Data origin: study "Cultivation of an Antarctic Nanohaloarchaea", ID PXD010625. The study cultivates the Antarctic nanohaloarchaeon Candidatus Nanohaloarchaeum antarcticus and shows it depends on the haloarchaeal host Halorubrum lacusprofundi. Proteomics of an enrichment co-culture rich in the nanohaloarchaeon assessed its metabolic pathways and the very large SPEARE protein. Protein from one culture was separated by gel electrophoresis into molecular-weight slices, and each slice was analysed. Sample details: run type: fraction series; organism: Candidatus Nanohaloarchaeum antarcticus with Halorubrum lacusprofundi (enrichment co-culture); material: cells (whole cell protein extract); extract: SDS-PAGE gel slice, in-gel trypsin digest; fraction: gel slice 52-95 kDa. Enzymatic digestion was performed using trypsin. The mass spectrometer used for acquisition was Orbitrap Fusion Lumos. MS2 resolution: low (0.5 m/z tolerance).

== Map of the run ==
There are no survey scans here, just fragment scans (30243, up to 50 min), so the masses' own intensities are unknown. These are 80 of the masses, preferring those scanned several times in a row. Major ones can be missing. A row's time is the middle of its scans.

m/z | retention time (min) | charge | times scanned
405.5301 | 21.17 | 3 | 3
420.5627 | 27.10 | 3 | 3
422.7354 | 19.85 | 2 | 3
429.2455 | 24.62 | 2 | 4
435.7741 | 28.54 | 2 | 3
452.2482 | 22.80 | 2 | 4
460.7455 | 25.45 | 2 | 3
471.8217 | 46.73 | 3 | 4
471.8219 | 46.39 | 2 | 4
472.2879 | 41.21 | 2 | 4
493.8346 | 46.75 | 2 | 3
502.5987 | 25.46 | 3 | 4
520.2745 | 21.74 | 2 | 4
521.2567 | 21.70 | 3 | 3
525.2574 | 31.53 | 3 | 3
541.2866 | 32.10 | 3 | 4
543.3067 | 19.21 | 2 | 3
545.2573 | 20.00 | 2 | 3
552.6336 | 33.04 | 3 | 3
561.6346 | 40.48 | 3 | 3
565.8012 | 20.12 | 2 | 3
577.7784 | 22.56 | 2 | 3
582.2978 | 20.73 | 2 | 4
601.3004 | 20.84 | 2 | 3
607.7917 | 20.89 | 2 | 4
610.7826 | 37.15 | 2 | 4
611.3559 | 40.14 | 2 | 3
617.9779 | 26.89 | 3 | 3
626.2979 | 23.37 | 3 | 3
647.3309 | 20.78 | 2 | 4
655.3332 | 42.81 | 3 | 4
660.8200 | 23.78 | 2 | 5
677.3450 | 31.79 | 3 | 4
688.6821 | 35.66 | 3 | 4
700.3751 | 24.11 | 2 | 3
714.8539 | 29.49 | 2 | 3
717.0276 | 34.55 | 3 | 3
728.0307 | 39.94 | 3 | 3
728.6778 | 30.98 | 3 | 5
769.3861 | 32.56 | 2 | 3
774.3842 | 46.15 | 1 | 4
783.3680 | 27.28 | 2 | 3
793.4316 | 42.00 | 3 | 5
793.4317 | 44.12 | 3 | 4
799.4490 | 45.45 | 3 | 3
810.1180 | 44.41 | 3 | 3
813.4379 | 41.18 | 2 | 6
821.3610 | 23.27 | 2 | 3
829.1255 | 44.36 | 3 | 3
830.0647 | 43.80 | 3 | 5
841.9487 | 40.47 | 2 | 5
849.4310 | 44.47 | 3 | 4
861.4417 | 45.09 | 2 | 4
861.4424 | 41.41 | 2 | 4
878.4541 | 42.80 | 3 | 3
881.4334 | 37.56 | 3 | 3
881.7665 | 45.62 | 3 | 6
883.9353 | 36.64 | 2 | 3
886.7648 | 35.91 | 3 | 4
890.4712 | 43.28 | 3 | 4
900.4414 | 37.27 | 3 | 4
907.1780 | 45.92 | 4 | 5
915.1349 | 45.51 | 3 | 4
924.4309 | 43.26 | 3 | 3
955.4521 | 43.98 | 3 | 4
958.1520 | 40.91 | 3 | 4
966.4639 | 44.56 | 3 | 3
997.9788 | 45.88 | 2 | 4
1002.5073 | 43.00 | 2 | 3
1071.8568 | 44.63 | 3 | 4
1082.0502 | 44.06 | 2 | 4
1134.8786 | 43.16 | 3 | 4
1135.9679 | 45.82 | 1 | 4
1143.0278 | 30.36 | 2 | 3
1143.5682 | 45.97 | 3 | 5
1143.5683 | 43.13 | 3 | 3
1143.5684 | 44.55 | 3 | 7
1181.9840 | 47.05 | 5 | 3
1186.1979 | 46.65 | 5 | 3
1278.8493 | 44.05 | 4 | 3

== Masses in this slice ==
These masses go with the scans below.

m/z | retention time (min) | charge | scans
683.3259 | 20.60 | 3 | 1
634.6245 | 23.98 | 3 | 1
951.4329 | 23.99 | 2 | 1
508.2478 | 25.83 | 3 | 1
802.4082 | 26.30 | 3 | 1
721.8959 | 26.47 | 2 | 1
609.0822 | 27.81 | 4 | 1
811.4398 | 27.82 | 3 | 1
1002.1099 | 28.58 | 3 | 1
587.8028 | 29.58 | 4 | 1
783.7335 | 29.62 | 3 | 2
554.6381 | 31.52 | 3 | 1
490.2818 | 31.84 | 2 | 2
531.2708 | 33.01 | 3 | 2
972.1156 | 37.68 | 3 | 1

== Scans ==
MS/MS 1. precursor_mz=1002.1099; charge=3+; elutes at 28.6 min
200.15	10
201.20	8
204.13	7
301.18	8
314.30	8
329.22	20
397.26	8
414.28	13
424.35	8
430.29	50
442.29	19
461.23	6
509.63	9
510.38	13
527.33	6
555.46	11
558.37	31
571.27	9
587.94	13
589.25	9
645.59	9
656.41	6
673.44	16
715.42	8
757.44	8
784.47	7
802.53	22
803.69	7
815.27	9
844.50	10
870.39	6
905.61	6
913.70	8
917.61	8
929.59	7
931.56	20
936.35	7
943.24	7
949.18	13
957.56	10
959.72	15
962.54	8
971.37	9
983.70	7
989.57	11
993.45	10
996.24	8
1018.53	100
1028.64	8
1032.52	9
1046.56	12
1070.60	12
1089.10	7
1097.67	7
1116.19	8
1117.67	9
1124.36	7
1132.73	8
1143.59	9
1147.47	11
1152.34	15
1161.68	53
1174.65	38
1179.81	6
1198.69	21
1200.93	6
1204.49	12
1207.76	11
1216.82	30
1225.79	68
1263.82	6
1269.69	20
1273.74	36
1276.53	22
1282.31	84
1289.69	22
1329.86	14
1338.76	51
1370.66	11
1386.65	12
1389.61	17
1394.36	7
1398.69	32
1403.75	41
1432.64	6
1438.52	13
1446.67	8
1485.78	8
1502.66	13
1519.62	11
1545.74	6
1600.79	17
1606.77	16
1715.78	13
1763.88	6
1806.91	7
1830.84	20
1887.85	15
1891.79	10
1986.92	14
Best match: GAAELIEGAREDAEGDDEGVSEEDKPEGK isolated at M+2 (probable, 90%)
Matched peaks:
200.15 b3
204.13 y2
301.18 a4
329.22 b4
414.28 a5
424.35 b5-H2O
430.29 y4
442.29 b5
527.33 a6
555.46 b6
558.37 y5
587.94 y11++
673.44 y6
802.53 y7
803.69 y7 iso1
931.56 y8
1018.53 y9
1097.67 b11
1117.67 y10
1174.65 y11
1887.85 y18-H2O

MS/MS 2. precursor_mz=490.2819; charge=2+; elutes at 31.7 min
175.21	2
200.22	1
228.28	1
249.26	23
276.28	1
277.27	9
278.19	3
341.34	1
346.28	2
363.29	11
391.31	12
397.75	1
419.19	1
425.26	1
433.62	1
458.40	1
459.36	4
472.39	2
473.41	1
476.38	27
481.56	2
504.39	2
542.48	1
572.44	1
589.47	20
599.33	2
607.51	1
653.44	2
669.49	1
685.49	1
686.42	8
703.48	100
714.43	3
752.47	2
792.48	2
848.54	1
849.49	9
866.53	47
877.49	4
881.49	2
Best match: IYNLLSTR (confident, 99%)
Matched peaks:
175.21 y1
249.26 a2
276.28 y2
277.27 b2
346.28 y3-NH3
363.29 y3 or a3
391.31 b3
459.36 y4-NH3
476.38 y4
481.56 parent-H2O++
504.39 b4
589.47 y5
703.48 y6
849.49 y7-NH3
866.53 y7

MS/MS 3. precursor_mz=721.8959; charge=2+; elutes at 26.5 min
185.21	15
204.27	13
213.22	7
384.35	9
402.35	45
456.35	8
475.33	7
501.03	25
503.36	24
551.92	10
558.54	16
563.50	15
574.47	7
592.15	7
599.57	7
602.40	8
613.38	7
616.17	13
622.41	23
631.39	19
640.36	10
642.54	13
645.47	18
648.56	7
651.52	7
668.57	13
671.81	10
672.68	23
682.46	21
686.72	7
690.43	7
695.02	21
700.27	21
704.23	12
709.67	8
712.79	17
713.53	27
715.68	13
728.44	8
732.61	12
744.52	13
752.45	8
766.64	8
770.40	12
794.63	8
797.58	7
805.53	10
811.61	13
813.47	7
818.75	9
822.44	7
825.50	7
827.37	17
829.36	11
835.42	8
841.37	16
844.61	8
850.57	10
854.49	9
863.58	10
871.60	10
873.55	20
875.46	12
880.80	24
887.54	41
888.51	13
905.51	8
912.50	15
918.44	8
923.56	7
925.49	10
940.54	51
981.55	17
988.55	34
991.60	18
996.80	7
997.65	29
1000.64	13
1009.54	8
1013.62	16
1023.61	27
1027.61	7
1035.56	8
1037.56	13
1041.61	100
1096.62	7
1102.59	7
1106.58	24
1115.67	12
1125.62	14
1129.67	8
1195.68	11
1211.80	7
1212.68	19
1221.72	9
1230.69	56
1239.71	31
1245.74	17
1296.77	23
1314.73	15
Best match: VLDDDVVALAKER (possible, 45%); else other (possible, 55%)
Matched peaks:
185.21 a2
213.22 b2
501.03 y9++
503.36 y4
558.54 y10++ or b5
672.68 y12++
712.79 parent-H2O++
728.44 a7
827.37 b8
940.54 b9
1000.64 y9
1115.67 y10
1212.68 y11-H2O
1230.69 y11

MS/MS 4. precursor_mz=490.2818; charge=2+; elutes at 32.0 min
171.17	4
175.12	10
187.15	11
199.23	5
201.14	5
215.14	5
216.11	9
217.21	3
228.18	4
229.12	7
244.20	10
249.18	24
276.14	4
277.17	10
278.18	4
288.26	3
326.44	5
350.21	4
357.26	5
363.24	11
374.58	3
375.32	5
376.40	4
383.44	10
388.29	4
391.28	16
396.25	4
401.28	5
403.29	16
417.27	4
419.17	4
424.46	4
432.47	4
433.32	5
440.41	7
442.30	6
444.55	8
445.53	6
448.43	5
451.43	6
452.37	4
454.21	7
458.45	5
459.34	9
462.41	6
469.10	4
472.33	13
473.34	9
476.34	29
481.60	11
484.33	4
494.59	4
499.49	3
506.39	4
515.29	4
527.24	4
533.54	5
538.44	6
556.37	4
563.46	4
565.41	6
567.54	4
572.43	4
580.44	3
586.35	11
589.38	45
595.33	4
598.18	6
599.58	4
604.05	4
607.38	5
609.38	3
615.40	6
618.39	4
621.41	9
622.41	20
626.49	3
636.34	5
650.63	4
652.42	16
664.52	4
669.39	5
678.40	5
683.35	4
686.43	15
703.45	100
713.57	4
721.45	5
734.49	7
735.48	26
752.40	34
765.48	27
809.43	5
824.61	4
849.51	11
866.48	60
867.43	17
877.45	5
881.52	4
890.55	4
Same precursor as scan 2 and at about the same time. Shared peaks include scan 2's b2, b3, y1, y2, y4, y5, y6 and y7.
Best match: IYNLLSTR (confident, 99%)
Matched peaks:
175.12 y1
249.18 a2
276.14 y2
277.17 b2
363.24 y3 or a3
391.28 b3
459.34 y4-NH3
476.34 y4
481.60 parent-H2O++
589.38 y5
686.43 b6-H2O or y6-NH3
703.45 y6
849.51 y7-NH3
866.48 y7
867.43 y7 iso1

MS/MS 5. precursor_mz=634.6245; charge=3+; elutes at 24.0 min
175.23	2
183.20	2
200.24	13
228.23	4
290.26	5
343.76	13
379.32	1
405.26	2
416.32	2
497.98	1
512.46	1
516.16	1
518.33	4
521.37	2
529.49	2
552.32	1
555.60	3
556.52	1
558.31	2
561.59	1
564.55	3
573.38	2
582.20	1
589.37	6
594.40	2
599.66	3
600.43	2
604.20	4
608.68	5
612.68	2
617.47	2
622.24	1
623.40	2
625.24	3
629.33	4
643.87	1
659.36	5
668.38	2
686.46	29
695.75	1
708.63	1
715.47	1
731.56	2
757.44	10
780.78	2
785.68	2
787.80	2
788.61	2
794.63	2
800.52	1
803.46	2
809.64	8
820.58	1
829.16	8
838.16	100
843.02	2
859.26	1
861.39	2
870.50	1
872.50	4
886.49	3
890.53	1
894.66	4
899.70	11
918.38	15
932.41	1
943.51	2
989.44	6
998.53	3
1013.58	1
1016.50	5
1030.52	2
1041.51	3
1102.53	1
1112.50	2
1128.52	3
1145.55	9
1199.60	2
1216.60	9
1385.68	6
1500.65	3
Best match: NLGGGRESDGSDAPAIDDR (confident, 99%)
Matched peaks:
200.24 a2
228.23 b2
290.26 y2
343.76 y6++
518.33 y4
573.38 b12++
589.37 y5
686.46 y6
757.44 y7
809.64 y16++
838.16 y17++
872.50 y8
886.49 b9
894.66 y18++
943.51 b10
998.53 y10-H2O
1016.50 y10
1030.52 b11
1128.52 b12-NH3
1145.55 b12
1199.60 b13-NH3
1216.60 b13

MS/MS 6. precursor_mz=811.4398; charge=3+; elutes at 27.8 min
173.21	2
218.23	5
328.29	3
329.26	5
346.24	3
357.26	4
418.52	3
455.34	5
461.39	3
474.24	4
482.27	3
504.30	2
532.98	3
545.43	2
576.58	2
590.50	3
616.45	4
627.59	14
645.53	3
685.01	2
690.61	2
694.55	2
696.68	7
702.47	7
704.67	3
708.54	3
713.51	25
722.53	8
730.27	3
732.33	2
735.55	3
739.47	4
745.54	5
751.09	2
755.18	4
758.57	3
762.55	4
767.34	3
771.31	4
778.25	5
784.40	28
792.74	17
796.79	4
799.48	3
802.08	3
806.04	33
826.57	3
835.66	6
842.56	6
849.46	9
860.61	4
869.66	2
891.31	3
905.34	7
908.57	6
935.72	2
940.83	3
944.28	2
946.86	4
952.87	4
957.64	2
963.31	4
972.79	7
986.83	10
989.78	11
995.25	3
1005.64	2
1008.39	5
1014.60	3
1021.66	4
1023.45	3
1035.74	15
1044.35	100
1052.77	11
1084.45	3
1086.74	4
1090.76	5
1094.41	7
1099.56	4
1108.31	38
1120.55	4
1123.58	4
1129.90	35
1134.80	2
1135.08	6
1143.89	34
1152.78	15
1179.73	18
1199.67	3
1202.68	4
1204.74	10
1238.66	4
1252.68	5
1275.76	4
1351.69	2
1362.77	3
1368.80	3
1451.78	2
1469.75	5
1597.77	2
Best match: KGLRPAVIQTDTFRPGAYDQAK (confident, 99%)
Matched peaks:
218.23 y2
328.29 y3-H2O
329.26 y3-NH3
346.24 y3
455.34 b4
461.39 y4
590.50 b11++
627.59 y11++
685.01 y12++
722.53 b7
792.74 b14++
799.48 y14++
835.66 b8
849.46 y8
869.66 b16++
986.83 b18++
989.78 y18++
1005.64 y9
1044.35 b19++
1108.31 b20++
1143.89 b21++
1152.78 y21++ or y10
1179.73 b11
1368.80 y12
1451.78 y13-H2O
1469.75 y13
1597.77 y14

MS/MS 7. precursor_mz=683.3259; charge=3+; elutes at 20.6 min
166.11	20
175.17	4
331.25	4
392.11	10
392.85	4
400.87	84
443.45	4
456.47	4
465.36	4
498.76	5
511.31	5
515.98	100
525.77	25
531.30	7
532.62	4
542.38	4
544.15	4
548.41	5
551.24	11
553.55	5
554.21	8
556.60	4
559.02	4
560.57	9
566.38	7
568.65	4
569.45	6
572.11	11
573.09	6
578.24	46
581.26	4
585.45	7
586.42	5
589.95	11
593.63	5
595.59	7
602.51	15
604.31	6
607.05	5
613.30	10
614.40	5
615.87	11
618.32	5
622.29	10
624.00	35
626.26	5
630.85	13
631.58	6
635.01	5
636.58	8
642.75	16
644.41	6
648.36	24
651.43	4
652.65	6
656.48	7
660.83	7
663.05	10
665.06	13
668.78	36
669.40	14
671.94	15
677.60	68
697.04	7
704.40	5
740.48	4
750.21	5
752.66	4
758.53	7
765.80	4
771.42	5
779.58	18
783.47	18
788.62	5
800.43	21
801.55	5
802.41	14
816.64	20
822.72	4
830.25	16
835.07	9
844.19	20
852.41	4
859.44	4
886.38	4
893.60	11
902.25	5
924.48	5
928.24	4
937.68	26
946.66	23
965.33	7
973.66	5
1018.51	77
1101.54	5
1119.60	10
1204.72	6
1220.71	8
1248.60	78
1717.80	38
Best match: TGSVEGRDTDTEPTAAERR (confident, 99%)
Matched peaks:
166.11 y2++
175.17 y1
331.25 y2
400.87 y7++
465.36 y8++
515.98 y9++
525.77 y14+++
551.24 b11-H2O++
560.57 b11++
585.45 y5-NH3
602.51 y5
624.00 y11++
630.85 y17+++
669.40 b7-H2O
677.60 parent-H2O+++
783.47 y7-NH3
800.43 y7
801.55 y7 iso1
802.41 b8
852.41 y15++
859.44 b17++
937.68 b18++
1018.51 b10
1101.54 b11-H2O
1119.60 b11
1248.60 b12
1717.80 b17

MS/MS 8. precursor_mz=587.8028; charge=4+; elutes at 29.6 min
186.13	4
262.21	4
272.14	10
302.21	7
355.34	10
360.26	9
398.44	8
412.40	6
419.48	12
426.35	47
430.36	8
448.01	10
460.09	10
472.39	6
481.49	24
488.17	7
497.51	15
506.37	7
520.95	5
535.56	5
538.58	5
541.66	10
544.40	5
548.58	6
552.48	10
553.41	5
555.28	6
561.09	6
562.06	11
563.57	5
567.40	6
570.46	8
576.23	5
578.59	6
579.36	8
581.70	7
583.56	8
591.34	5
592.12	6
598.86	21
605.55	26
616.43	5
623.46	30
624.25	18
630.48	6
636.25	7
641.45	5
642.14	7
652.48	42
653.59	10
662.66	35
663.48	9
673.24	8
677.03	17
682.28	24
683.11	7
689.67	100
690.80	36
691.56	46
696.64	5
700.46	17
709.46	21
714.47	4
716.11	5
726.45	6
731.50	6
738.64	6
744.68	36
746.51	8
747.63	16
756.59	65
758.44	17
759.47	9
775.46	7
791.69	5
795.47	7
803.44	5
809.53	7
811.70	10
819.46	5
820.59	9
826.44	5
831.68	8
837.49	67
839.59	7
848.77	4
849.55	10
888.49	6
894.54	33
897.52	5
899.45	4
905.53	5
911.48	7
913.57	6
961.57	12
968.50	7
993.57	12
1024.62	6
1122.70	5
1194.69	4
Best match: RVGLPEGQMGNSEVGHLNIGAGR (confident, 99%)
Matched peaks:
262.21 b5++
355.34 b7++
360.26 y4
419.48 b8++ or y8++
426.35 b4
448.01 y9++
497.51 y10++
506.37 b5-NH3
562.06 y11++
570.46 b11++
605.55 y12++
652.48 b6
653.59 b6 iso1
662.66 y13++
700.46 y7
709.46 b7
747.63 b15-H2O++ or y15-H2O++
756.59 y15++ or b15++
820.59 y16++
837.49 y8 or b8
894.54 y9
913.57 y18++
968.50 b9
993.57 y10
1122.70 y11

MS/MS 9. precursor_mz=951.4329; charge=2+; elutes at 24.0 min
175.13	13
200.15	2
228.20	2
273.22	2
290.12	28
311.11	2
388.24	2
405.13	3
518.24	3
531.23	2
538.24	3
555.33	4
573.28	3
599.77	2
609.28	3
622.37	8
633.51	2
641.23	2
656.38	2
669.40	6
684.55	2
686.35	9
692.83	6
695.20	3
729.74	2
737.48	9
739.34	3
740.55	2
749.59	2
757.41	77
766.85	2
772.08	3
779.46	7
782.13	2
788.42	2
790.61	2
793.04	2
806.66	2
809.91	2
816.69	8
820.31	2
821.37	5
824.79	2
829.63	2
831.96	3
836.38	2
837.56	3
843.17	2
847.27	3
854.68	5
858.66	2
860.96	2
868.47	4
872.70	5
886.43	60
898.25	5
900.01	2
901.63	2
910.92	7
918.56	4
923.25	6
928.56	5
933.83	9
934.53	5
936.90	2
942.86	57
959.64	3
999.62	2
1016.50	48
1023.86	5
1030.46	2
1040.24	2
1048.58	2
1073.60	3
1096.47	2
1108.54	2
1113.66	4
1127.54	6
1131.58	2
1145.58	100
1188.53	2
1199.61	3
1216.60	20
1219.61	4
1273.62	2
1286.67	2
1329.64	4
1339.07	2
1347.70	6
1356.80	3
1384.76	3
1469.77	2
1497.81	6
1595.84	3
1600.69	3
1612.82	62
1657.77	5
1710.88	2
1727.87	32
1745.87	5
The same neutral mass as scan 5, in a different charge state and at about the same time. Shared peaks include that scan's b11, b12, b13, y2, y4, y6, y7 and y10.
Best match: NLGGGRESDGSDAPAIDDR (confident, 99%)
Matched peaks:
175.13 y1
200.15 a2
228.20 b2
290.12 y2
405.13 y3
518.24 y4
538.24 b6-NH3
555.33 b6
669.40 y6-NH3
686.35 y6
739.34 y7-H2O
757.41 y7
868.47 b9-H2O
886.43 b9
942.86 parent-H2O++
959.64 y9
1016.50 y10
1030.46 b11
1127.54 b12-H2O
1145.58 b12
1188.53 a13
1199.61 b13-NH3
1216.60 b13
1329.64 y13-H2O
1347.70 y13
1384.76 b15
1469.77 a16
1497.81 b16
1595.84 b17-NH3
1600.69 y16-NH3
1612.82 b17
1657.77 y17-NH3
1710.88 b18-NH3
1727.87 b18

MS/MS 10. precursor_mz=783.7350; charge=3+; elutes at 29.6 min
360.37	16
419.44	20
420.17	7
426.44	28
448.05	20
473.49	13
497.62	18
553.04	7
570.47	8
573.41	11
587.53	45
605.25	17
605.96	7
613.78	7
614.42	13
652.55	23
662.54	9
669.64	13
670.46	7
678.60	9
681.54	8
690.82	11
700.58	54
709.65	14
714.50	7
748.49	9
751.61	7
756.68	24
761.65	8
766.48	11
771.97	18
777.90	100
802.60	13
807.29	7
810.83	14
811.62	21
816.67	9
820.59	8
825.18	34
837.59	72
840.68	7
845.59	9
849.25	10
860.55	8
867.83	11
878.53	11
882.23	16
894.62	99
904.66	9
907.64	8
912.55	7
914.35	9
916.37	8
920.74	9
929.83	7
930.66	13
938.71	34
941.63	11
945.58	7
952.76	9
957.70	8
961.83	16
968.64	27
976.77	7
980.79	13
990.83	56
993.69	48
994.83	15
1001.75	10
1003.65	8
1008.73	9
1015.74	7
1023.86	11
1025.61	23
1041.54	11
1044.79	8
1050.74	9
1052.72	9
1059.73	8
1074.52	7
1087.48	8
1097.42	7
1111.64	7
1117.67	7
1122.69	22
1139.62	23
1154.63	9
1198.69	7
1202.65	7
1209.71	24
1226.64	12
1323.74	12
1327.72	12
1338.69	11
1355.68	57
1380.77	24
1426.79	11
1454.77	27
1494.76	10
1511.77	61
Best match: RVGLPEGQMGNSEVGHLNIGAGR isolated at M+1 (confident, 99%)
Matched peaks:
360.37 y4
419.44 b8++ or y8++
426.44 b4
448.05 y9++
473.49 y5
497.62 y10++
553.04 y11-H2O++
570.47 b11++ or y6-NH3
587.53 y6
613.78 b12++
652.55 b6
662.54 y13++
678.60 b13++
681.54 a7
700.58 y7
709.65 b7
756.68 y15++ or b15++
825.18 b16++
837.59 y8 or b8
849.25 y17++
894.62 y9
938.71 b18++
968.64 b9
993.69 y10
994.83 y10 iso1
1023.86 b20++
1025.61 b10
1122.69 y11
1139.62 b11
1209.71 y12
1226.64 b12
1323.74 y13
1355.68 b13
1380.77 y14
1454.77 b14
1511.77 y15 or b15

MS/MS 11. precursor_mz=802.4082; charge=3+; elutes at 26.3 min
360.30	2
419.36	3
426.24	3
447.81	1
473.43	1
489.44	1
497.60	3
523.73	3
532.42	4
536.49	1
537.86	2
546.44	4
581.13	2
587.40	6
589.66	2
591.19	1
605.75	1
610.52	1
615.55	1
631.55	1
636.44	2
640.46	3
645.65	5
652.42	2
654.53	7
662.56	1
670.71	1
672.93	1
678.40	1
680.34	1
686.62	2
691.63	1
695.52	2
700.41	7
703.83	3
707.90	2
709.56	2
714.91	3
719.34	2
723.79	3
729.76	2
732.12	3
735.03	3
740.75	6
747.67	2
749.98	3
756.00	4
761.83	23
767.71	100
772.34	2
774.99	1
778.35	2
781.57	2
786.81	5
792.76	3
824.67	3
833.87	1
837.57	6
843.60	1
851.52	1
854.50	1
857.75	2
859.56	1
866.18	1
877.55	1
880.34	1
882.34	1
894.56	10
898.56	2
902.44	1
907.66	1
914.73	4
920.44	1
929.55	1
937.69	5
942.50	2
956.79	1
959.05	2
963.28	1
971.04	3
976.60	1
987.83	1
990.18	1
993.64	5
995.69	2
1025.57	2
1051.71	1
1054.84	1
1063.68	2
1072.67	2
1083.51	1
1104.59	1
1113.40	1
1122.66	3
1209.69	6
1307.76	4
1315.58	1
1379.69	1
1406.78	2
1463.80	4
Best match: unassigned

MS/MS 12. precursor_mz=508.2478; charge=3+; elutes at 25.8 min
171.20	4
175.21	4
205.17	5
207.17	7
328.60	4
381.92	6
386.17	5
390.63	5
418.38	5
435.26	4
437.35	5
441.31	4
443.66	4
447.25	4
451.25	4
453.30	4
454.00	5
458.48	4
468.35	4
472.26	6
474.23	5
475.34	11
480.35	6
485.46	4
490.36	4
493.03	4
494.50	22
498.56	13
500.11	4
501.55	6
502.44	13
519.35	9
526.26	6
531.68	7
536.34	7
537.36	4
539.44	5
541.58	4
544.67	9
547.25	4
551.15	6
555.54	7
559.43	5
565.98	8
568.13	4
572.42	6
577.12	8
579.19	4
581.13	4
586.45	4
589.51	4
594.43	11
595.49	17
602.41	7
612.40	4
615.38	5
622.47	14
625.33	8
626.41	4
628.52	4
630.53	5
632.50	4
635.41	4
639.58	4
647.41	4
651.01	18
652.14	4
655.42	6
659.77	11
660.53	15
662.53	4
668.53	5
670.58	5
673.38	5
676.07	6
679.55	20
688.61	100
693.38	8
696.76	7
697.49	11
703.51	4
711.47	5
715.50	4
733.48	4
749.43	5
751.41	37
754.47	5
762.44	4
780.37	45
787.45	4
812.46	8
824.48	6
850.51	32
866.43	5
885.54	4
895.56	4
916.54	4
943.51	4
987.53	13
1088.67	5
Best match: FGETTHVEANYVR (confident, 99%)
Matched peaks:
175.21 y1
205.17 b2
435.26 b4
437.35 y3
494.50 y8++
502.44 parent-H2O+++
536.34 b5
544.67 y9++
595.49 y10++
622.47 y5
651.01 y11-H2O++
659.77 y11++
673.38 b6
679.55 y12-H2O++
688.61 y12++
751.41 y6
850.51 y7
987.53 y8
1088.67 y9

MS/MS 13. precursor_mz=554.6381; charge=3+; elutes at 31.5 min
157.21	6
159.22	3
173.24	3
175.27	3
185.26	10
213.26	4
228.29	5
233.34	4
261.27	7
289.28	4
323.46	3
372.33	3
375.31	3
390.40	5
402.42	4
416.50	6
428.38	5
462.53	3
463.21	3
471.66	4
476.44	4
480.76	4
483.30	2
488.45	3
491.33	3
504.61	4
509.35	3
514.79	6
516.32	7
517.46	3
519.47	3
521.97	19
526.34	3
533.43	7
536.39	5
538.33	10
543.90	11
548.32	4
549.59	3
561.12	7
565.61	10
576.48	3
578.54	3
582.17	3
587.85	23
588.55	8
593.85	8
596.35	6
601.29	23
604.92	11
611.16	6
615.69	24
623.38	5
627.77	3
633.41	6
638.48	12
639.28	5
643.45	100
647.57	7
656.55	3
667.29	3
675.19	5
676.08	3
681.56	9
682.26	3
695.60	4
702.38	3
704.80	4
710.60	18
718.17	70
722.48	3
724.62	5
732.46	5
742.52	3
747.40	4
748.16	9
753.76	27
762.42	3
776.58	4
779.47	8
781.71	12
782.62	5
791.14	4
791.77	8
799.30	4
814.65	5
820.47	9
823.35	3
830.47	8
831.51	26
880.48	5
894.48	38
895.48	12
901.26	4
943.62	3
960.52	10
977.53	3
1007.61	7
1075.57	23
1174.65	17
Best match: VKFLVDEWGADKVR (confident, 99%)
Matched peaks:
157.21 y1-H2O
159.22 immonium W
228.29 b2
375.31 b3
402.42 y3
480.76 y8++
488.45 b4
509.35 b8++
521.97 y13+++
587.85 y10++
702.38 b6
718.17 y12++
831.51 y7 or b7
960.52 y8
1075.57 y9
1174.65 y10

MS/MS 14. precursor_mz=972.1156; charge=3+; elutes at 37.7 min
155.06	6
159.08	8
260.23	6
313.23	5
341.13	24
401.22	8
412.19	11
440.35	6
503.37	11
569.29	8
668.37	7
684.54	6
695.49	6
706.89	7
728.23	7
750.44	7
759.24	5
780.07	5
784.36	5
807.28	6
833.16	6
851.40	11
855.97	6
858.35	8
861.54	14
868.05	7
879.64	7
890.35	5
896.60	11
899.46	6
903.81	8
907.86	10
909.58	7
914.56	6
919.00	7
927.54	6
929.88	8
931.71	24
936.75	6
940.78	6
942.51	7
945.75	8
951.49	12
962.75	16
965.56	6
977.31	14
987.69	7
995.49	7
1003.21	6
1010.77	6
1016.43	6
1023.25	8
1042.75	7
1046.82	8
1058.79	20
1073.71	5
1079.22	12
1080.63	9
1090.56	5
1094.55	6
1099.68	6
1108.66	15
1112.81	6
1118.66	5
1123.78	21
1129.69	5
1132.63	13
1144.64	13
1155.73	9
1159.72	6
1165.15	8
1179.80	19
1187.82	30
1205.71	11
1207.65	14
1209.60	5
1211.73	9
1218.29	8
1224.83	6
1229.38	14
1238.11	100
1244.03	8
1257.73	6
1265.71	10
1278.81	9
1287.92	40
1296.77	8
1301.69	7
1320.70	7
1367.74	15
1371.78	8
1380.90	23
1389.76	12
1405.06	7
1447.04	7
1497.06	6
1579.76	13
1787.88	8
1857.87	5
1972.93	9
Best match: GPWVTQEYFARPDASEEGFEDGWLK (confident, 99%)
Matched peaks:
155.06 b2
159.08 immonium W
260.23 y2
313.23 a3
341.13 b3
440.35 b4
503.37 y4
668.37 b11++
684.54 y12++
903.81 y16++
951.49 y8
977.31 y17++
1080.63 y9
1090.56 b9-H2O
1108.66 b9
1123.78 y19++
1179.80 b10
1187.82 y20++
1209.60 y10
1229.38 y21-H2O++
1238.11 y21++
1278.81 y22-H2O++ or y11-H2O
1287.92 y22++
1296.77 y11
1367.74 y12
1371.78 y23-H2O++
1380.90 y23++
1579.76 y14

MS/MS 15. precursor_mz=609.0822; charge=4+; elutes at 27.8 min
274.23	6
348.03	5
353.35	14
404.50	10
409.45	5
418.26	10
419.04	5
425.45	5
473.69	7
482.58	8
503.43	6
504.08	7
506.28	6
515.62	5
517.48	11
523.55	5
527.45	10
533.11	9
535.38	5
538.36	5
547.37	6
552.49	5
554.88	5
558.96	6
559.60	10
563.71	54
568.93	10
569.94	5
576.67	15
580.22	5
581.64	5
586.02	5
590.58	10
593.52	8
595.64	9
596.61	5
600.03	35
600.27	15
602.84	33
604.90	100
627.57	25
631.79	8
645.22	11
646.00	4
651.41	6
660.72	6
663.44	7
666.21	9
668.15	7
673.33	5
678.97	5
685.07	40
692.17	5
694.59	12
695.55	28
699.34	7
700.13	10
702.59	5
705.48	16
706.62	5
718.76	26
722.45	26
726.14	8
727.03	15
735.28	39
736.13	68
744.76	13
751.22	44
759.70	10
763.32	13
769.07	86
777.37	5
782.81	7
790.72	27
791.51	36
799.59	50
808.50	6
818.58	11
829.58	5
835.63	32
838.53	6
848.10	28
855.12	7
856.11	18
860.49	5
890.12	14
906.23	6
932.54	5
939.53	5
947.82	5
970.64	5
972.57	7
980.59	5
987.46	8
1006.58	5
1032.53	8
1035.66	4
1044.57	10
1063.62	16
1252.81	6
Best match: KGLRPAVIQTDTFRPGAYDQAK isolated at M+1 (confident, 99%)
Matched peaks:
418.26 b8++
533.11 b10++
535.38 b5-NH3
552.49 b5
590.58 b11++
627.57 y11++
685.07 y12++
694.59 a7
695.55 y6
705.48 b7-NH3 or b13-H2O++
722.45 b7
735.28 y13++
769.07 y21+++
799.59 y14++
818.58 b8-NH3
835.63 b8
856.11 y15++

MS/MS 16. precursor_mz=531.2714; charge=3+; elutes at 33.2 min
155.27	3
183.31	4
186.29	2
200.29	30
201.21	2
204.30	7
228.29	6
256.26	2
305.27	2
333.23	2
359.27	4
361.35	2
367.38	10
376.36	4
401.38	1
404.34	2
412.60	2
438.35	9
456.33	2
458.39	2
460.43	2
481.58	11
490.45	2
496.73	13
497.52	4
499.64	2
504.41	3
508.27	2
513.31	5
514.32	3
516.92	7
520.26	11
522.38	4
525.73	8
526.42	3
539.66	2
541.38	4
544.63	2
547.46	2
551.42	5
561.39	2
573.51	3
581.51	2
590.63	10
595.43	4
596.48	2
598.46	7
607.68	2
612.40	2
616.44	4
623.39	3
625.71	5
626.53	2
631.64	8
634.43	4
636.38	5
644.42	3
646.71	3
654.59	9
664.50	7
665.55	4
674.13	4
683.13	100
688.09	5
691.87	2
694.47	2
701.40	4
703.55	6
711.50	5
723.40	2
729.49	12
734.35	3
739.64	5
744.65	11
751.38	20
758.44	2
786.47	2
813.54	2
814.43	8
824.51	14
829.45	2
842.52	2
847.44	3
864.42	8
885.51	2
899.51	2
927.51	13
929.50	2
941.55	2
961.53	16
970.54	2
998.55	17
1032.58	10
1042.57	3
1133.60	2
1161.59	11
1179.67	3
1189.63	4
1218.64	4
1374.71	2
Best match: NIGGAFAHC(cam)LIAYGK (confident, 99%)
Matched peaks:
186.29 y2-H2O
200.29 a2
204.30 y2
228.29 b2
367.38 y3
438.35 y4
481.58 y8++
516.92 y9++
525.73 parent-H2O+++
551.42 y5
590.63 y10++
654.59 y12++
664.50 y6
683.13 y13++
739.64 y14++
824.51 y7
961.53 y8
1032.58 y9
1179.67 y10

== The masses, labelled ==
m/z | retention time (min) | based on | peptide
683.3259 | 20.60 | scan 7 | TGSVEGRDTDTEPTAAERR
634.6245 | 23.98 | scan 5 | NLGGGRESDGSDAPAIDDR
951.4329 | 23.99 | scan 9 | NLGGGRESDGSDAPAIDDR
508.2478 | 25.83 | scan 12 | FGETTHVEANYVR
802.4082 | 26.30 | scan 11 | unknown
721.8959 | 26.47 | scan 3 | VLDDDVVALAKER (only a guess)
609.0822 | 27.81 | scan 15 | KGLRPAVIQTDTFRPGAYDQAK isolated at M+1
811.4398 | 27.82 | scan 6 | KGLRPAVIQTDTFRPGAYDQAK
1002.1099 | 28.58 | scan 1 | GAAELIEGAREDAEGDDEGVSEEDKPEGK isolated at M+2
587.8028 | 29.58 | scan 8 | RVGLPEGQMGNSEVGHLNIGAGR
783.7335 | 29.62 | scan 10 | RVGLPEGQMGNSEVGHLNIGAGR isolated at M+1
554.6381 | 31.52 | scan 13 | VKFLVDEWGADKVR
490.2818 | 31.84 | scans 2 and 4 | IYNLLSTR
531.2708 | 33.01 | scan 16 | NIGGAFAHC(cam)LIAYGK
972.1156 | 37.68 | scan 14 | GPWVTQEYFARPDASEEGFEDGWLK